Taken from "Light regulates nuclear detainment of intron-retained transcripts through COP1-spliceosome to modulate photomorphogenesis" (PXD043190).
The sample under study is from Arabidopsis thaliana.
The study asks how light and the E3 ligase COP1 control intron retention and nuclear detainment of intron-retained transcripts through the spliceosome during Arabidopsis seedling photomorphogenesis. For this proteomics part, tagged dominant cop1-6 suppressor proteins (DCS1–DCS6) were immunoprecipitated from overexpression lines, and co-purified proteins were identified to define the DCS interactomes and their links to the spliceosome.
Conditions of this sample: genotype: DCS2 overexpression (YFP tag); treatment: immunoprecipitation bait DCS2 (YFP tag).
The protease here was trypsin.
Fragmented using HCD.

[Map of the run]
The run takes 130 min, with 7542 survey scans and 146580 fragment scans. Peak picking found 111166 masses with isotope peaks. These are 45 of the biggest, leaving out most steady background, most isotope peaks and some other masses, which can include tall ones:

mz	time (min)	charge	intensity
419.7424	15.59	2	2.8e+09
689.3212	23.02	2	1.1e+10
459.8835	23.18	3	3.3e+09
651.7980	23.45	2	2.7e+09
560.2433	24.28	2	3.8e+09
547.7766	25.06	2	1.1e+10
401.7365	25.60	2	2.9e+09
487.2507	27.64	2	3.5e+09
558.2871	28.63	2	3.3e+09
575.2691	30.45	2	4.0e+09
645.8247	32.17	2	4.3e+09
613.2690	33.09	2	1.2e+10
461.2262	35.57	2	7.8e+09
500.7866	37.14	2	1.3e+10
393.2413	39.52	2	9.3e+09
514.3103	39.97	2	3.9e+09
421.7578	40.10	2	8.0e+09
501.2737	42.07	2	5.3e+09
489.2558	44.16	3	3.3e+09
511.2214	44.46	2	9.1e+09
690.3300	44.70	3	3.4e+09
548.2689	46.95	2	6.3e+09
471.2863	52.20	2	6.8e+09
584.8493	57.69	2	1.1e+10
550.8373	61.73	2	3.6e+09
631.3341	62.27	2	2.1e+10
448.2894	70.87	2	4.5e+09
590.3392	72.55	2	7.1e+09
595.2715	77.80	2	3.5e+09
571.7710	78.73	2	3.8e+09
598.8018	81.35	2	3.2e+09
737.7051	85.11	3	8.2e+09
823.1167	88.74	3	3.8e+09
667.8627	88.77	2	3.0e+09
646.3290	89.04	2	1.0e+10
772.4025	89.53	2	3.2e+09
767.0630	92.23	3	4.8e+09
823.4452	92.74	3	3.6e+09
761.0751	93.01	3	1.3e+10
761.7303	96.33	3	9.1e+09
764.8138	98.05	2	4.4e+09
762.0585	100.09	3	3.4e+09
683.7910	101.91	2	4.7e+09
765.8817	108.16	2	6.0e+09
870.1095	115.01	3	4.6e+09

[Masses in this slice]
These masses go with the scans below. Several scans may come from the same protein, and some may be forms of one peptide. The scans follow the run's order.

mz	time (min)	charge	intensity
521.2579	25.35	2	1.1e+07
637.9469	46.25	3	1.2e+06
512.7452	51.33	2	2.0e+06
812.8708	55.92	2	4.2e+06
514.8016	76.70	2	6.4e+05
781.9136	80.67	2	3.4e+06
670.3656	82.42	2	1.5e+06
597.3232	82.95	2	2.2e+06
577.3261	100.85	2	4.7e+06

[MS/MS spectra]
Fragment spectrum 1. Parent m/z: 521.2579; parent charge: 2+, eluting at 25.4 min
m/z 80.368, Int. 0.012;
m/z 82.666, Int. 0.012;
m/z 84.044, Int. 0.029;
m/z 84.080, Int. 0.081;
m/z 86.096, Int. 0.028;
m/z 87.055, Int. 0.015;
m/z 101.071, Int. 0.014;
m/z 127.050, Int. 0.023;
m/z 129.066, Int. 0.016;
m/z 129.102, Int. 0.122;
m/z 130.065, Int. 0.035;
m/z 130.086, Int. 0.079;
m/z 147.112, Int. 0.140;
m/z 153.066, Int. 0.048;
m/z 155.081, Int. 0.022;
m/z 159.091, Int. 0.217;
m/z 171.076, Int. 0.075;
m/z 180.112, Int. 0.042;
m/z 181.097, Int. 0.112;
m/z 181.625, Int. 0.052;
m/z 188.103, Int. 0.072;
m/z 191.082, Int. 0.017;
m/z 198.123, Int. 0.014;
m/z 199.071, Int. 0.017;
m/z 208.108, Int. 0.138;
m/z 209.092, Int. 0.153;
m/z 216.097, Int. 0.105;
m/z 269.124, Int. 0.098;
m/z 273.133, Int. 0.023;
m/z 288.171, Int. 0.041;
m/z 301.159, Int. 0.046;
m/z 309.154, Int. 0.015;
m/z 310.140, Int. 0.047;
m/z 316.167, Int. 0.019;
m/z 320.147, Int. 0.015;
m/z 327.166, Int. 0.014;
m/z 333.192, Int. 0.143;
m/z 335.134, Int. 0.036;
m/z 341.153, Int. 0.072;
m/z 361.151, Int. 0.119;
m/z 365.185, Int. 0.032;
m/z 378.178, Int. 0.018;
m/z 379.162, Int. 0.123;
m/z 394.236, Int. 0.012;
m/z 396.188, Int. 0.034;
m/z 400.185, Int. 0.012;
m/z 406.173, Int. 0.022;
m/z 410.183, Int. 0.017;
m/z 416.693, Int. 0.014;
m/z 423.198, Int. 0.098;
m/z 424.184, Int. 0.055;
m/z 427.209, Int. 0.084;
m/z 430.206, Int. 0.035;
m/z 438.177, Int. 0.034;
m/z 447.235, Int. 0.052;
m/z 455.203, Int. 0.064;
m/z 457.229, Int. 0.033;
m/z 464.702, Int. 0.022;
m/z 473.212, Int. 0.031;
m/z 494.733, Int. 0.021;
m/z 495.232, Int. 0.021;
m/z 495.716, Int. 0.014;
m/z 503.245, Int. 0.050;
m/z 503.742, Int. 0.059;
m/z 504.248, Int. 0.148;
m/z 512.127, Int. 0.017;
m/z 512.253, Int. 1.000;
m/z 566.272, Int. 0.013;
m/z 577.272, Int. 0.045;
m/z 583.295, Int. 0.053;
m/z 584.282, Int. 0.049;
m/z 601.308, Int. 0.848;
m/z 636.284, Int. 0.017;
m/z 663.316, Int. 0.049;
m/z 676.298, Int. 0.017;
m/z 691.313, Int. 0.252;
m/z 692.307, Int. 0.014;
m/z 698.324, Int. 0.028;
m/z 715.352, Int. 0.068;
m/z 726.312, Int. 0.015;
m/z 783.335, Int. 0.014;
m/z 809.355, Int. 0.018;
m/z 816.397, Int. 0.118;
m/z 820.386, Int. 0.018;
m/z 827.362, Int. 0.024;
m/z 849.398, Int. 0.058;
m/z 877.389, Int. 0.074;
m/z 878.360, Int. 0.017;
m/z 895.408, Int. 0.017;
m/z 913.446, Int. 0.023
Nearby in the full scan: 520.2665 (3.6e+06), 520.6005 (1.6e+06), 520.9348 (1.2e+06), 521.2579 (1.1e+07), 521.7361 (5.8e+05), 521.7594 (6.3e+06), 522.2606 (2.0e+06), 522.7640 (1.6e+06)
Marked peaks: 84.044 -> Q-NH3 immonium, 84.080 -> K-NH3 immonium, 87.055 -> N immonium, 101.071 -> a1, 129.102 -> y1-H2O, 130.086 -> y1-NH3, 147.112 -> y1, 155.081 -> internal PG, 159.091 -> W immonium, 188.103 -> internal TN-CO, 198.123 -> a2, 208.108 -> b2-H2O, 209.092 -> b2-NH3, 216.097 -> internal TN, 269.124 -> internal NPG, 301.159 -> y5 2+, 309.154 -> b3-H2O, 310.140 -> b3-NH3, 316.167 -> y2-NH3, 327.166 -> b3, 333.192 -> y2, 400.185 -> y7-NH3 2+, 423.198 -> b4-H2O, 424.184 -> b4-NH3, 430.206 -> y3-NH3, 447.235 -> y3, 455.203 -> internal PGNW, 457.229 -> y8 2+, 512.253 -> p-H2O 2+, 577.272 -> b6-H2O, 584.282 -> y5-NH3, 601.308 -> y5, 691.313 -> b7-H2O, 698.324 -> y6-NH3, 715.352 -> y6, 816.397 -> y7, 877.389 -> b8-H2O, 895.408 -> b8, 913.446 -> y8
Possible identities:
* QPTNPGNWK | very strong
From: hypothetical protein (At2g20820, A0A178VP30)

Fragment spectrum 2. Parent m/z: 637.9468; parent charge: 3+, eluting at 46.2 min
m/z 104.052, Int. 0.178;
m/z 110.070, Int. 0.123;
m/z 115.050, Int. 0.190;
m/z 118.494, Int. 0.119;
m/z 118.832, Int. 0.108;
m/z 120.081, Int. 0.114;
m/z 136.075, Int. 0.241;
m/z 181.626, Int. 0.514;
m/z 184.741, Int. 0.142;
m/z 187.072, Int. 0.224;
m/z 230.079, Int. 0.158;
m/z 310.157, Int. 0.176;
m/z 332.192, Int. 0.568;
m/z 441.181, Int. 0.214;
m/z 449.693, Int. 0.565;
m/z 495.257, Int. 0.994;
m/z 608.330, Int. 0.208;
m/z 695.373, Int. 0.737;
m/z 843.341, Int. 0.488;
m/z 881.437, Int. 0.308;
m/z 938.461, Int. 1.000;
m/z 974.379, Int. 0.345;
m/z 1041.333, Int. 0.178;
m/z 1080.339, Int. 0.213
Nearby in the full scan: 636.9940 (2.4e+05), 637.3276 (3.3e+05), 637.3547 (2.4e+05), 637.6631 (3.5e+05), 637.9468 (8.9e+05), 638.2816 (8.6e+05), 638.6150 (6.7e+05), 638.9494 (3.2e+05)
Marked peaks: 104.052 -> M immonium, 110.070 -> H immonium, 115.050 -> b2, 120.081 -> F immonium, 136.075 -> Y immonium, 187.072 -> internal GE, 230.079 -> b3, 332.192 -> y3, 495.257 -> y4, 695.373 -> y6, 843.341 -> b9, 881.437 -> y8, 938.461 -> y9, 974.379 -> b10
Possible identities:
* GGDFTHGNGMGGESIYGQK | very strong
From: Peptidyl-prolyl cis-trans isomerase CYP19-4 (CYP19-4, Q8LDP4)

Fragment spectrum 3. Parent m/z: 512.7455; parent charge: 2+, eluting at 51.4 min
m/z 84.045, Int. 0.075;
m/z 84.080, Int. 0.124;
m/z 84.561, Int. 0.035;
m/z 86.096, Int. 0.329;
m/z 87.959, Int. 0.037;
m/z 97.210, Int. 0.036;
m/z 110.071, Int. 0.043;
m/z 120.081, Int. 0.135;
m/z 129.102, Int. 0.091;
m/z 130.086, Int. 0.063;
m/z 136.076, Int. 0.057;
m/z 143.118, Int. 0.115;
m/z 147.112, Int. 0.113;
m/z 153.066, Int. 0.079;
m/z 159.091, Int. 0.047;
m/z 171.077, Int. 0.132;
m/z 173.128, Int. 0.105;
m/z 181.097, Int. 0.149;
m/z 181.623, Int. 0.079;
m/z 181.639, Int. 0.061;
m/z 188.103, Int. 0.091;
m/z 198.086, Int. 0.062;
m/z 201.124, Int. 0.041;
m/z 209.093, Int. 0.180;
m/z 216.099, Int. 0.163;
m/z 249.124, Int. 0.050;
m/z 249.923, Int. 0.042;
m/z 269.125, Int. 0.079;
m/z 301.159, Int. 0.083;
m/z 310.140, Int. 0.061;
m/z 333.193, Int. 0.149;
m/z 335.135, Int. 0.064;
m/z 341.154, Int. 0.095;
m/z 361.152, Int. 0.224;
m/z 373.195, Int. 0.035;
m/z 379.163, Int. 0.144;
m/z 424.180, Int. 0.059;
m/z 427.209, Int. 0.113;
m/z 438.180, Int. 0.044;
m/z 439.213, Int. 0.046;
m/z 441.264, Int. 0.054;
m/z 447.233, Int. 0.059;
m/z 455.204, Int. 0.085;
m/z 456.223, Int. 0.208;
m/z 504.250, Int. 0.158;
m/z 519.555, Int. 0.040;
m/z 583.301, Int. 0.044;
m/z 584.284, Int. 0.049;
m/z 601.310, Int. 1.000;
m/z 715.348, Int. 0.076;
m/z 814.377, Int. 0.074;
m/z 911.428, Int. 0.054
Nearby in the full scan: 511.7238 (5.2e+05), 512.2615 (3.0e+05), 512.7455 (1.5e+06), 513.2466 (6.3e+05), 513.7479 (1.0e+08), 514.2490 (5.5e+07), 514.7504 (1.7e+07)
Relative to scan 1, the neutral mass is about 17.02 Da lighter. The peaks in common include scan 1's y1, y2, y3, y5, y5 2+ and y6. Shifted by that mass: that scan's b3 to 310.140.
Marked peaks: 84.045 -> a1, 84.080 -> K-NH3 immonium, 129.102 -> y1-H2O, 130.086 -> y1-NH3, 147.112 -> y1, 159.091 -> W immonium, 181.097 -> a2, 188.103 -> internal TN-CO, 198.086 -> internal TN-H2O, 209.093 -> b2, 216.099 -> internal TN, 269.125 -> internal NPG, 301.159 -> y5 2+, 310.140 -> b3, 333.193 -> y2, 424.180 -> b4, 447.233 -> y3, 455.204 -> internal PGNW, 504.250 -> y4, 584.284 -> y5-NH3, 601.310 -> y5, 715.348 -> y6
Possible identities:
* [Gln->pyro-Glu]-QPTNPGNWK | very strong
From: hypothetical protein (At2g20820, A0A178VP30)

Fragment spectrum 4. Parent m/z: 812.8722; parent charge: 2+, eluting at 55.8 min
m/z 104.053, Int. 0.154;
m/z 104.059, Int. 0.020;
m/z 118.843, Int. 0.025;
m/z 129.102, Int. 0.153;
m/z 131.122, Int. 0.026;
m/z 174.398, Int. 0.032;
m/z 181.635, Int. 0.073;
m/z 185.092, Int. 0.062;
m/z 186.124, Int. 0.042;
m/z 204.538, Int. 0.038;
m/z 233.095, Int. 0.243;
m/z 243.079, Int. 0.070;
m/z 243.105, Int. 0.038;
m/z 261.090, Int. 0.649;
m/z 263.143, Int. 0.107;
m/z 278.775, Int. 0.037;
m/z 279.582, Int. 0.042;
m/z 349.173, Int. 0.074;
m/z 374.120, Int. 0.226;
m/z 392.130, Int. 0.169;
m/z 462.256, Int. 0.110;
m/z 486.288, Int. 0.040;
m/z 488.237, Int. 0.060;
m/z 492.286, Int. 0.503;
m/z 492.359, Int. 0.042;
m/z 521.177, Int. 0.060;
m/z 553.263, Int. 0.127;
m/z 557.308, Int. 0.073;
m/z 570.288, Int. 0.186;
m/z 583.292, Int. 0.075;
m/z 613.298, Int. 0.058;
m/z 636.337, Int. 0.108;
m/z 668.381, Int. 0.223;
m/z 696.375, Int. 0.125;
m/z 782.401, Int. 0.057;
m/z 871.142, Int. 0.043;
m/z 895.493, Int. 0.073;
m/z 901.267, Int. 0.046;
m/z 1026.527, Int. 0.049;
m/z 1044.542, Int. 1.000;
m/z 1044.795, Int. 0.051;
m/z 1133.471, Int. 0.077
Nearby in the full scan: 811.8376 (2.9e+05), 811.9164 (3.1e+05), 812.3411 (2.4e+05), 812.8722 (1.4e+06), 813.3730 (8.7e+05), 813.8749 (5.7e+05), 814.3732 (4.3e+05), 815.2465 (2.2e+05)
Marked peaks: no assignments
Possible identities: unassigned

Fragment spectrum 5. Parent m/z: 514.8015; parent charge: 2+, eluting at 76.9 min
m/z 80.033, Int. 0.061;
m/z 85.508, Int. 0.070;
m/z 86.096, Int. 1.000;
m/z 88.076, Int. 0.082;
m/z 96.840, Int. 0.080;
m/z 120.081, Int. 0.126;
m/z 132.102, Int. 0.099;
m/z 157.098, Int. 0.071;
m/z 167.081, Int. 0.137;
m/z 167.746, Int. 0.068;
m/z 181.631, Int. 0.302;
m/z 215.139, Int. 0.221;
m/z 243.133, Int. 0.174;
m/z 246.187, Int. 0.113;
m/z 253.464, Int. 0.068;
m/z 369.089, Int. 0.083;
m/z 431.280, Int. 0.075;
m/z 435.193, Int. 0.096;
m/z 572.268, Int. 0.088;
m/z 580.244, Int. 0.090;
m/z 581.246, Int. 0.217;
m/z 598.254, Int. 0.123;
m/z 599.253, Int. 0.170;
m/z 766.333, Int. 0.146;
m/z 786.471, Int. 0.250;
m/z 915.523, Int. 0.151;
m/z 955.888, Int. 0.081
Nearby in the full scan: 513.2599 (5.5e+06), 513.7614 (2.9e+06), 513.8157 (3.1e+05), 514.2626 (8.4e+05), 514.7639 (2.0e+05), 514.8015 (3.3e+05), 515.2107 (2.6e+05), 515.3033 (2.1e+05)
Marked peaks: no assignments
Possible identities: no peptide assigned

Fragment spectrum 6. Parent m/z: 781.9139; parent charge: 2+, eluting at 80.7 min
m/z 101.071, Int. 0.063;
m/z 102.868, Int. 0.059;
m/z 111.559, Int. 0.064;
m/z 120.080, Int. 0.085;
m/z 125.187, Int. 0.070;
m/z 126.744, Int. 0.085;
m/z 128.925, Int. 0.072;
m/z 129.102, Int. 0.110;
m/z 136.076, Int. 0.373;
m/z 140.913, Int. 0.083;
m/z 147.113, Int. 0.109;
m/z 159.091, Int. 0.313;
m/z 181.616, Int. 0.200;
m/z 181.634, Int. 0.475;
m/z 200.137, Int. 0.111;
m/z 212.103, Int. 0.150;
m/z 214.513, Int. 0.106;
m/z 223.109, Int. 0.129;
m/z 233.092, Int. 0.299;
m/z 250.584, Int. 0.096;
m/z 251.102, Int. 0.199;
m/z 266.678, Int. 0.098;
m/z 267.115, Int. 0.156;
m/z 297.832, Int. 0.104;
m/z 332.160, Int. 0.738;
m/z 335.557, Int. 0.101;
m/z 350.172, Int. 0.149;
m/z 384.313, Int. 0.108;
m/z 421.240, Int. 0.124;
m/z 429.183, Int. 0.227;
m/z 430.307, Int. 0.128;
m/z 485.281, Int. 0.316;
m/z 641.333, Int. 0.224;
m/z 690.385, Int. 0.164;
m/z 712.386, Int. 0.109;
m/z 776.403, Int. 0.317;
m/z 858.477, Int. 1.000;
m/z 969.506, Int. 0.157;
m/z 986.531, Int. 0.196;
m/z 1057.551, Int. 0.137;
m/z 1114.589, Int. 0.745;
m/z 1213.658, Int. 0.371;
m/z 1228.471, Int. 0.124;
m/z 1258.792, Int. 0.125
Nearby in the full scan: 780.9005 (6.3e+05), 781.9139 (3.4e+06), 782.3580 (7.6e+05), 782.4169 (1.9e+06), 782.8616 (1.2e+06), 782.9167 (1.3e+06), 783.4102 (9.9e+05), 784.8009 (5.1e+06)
Marked peaks: 101.071 -> Q immonium, 129.102 -> y1-H2O, 136.076 -> Y immonium, 147.113 -> y1, 200.137 -> y2-H2O, 223.109 -> a2, 233.092 -> b2-H2O, 251.102 -> b2, 332.160 -> b3-H2O, 350.172 -> b3, 641.333 -> internal PAMEIV, 690.385 -> y6, 858.477 -> y8, 969.506 -> y9-NH3, 986.531 -> y9, 1114.589 -> y11, 1213.658 -> y12
Possible identities:
* YSVVGAQPAMEIVAK | very strong
From: Anthranilate synthase alpha subunit 1, chloroplastic (ASA1, P32068)

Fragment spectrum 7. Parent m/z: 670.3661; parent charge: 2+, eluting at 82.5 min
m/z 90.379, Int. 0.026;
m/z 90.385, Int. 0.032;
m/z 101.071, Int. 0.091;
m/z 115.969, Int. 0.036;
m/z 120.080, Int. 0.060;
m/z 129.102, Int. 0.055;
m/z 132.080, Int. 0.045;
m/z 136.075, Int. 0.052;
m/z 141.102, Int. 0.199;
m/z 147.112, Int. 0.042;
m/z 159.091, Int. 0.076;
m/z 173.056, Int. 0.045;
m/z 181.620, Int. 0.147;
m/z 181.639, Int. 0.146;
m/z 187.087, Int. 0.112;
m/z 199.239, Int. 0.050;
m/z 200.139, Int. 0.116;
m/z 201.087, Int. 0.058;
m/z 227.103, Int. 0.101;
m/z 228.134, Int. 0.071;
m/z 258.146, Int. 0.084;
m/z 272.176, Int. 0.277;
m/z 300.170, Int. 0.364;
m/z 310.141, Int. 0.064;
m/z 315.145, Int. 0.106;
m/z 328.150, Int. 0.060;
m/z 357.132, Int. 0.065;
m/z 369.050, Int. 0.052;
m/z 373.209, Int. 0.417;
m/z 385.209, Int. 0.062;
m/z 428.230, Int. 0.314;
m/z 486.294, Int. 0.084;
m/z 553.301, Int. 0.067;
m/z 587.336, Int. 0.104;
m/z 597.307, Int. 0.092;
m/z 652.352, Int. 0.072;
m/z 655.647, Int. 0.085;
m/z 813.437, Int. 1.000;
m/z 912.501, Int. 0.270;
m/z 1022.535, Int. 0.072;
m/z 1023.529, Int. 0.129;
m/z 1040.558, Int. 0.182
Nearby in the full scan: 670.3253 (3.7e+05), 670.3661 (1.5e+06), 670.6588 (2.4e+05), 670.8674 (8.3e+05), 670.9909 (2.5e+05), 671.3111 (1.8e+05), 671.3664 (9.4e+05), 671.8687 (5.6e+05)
Marked peaks: 101.071 -> Q immonium, 129.102 -> y1-H2O, 147.112 -> y1, 159.091 -> W immonium, 200.139 -> internal QV-CO, 227.103 -> internal PE, 228.134 -> internal QV, 258.146 -> y2-H2O, 272.176 -> a2, 300.170 -> b2, 310.141 -> internal PET-H2O, 315.145 -> internal WQ, 328.150 -> internal PET, 373.209 -> y3, 428.230 -> b3, 486.294 -> y4, 587.336 -> y5, 813.437 -> y7, 912.501 -> y8, 1022.535 -> y9-H2O, 1023.529 -> y9-NH3, 1040.558 -> y9
Possible identities:
* LWQVPETLPEK | very strong
From: Probable NAD(P)H dehydrogenase (quinone) FQR1-like 3 (At5g58800, Q9LUX9)

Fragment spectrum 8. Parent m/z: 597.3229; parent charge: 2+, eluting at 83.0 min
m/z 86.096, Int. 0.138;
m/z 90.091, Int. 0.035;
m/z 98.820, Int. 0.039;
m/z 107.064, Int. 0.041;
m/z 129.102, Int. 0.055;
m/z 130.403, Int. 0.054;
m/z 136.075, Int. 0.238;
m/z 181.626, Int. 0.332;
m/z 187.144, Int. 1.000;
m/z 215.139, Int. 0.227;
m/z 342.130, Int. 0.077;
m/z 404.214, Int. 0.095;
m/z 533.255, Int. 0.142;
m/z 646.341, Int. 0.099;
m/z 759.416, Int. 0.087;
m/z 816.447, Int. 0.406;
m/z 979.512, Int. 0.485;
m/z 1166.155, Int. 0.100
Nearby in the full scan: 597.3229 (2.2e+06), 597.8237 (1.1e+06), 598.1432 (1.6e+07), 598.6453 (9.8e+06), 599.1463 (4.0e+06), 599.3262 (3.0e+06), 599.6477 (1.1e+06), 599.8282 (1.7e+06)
Marked peaks: 86.096 -> L/I immonium, 129.102 -> y1-H2O, 136.075 -> Y immonium, 187.144 -> a2, 215.139 -> b2, 404.214 -> y4, 533.255 -> y5, 646.341 -> y6, 759.416 -> y7, 816.447 -> y8, 979.512 -> y9
Possible identities:
* TLYGLIEEAGK | very strong
From: hypothetical protein (AT9943_LOCUS16255, A0A7G2EZI5)

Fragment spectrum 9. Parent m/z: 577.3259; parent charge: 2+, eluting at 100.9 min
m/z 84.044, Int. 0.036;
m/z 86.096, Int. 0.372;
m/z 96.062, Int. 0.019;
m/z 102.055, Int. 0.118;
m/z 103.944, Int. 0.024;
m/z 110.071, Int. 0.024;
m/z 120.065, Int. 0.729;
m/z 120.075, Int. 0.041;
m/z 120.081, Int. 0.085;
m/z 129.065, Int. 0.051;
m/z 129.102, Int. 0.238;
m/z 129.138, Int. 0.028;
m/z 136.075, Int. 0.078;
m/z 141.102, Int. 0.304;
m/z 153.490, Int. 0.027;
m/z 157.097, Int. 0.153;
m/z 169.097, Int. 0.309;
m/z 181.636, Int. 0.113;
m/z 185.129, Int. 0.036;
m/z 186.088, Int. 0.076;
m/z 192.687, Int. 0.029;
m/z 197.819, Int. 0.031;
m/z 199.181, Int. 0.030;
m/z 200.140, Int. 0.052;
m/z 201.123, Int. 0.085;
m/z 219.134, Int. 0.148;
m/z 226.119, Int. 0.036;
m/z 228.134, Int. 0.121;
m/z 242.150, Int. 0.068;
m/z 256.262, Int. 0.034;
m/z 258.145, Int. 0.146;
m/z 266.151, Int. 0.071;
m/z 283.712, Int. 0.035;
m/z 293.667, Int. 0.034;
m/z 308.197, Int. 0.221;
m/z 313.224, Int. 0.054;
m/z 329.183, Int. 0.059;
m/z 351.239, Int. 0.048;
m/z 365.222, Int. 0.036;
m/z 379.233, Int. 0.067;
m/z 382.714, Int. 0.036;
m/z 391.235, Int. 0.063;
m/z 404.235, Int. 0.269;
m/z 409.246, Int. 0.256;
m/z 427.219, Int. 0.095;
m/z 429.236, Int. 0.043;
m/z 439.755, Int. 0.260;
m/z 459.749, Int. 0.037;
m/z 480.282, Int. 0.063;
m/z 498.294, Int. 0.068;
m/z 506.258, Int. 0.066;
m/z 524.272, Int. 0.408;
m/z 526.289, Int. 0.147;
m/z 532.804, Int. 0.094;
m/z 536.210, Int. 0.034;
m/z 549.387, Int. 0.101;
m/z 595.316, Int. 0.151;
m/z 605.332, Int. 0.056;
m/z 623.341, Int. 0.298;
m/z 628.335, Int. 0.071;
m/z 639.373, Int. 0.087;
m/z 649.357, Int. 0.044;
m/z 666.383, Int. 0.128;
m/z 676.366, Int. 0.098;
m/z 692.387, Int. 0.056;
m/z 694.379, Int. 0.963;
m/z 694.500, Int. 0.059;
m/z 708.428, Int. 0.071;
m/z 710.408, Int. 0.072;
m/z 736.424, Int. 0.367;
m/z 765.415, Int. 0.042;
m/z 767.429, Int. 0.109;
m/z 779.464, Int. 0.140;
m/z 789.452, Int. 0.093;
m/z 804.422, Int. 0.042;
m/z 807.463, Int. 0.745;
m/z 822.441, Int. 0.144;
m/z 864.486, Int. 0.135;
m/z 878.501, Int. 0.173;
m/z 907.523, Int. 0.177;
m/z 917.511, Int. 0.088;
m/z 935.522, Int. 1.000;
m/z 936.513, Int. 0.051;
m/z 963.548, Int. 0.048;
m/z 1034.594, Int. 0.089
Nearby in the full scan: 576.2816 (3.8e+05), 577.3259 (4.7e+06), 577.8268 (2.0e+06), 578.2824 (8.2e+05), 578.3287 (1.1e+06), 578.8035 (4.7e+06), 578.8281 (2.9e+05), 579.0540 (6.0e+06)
Marked peaks: 86.096 -> L/I immonium, 102.055 -> y1-H2O, 120.065 -> y1, 129.065 -> internal AG, 129.102 -> internal GV-CO, 141.102 -> a2, 157.097 -> internal GV, 169.097 -> b2, 185.129 -> internal IA, 201.123 -> y2-H2O, 219.134 -> y2, 228.134 -> internal AGV, 242.150 -> internal IAG, 258.145 -> y3-H2O, 266.151 -> b3, 308.197 -> internal PPL, 329.183 -> y4-H2O, 351.239 -> a4, 379.233 -> b4, 409.246 -> internal PPLT, 427.219 -> internal PLTD, 429.236 -> internal LTDV, 480.282 -> b5, 524.272 -> internal PPLTD, 526.289 -> internal PLTDV, 595.316 -> b6, 623.341 -> internal PPLTDV, 639.373 -> internal PLTDVI, 666.383 -> a7, 676.366 -> b7-H2O, 694.379 -> b7, 779.464 -> a8, 789.452 -> b8-H2O, 807.463 -> b8, 878.501 -> b9, 907.523 -> a10, 917.511 -> b10-H2O, 935.522 -> b10, 1034.594 -> b11
Possible identities:
* APPLTDVIAGVT | very strong
From: Fiber protein Fb11 (AN1_LOCUS11182, A0A654F3S4)

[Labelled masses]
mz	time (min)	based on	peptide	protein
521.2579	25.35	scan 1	QPTNPGNWK	hypothetical protein (A0A178VP30)
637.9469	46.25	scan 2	GGDFTHGNGMGGESIYGQK	CYP19-4
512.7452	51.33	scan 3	[Gln->pyro-Glu]-QPTNPGNWK	hypothetical protein (A0A178VP30)
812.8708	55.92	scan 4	unassigned	-
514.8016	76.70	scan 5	unassigned	-
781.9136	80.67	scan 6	YSVVGAQPAMEIVAK	ASA1
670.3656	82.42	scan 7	LWQVPETLPEK	At5g58800
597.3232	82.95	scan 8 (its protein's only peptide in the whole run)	TLYGLIEEAGK	hypothetical protein (A0A7G2EZI5) (rests on one peptide)
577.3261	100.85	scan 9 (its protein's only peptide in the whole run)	APPLTDVIAGVT	Fiber protein Fb11 (A0A654F3S4) (rests on one peptide)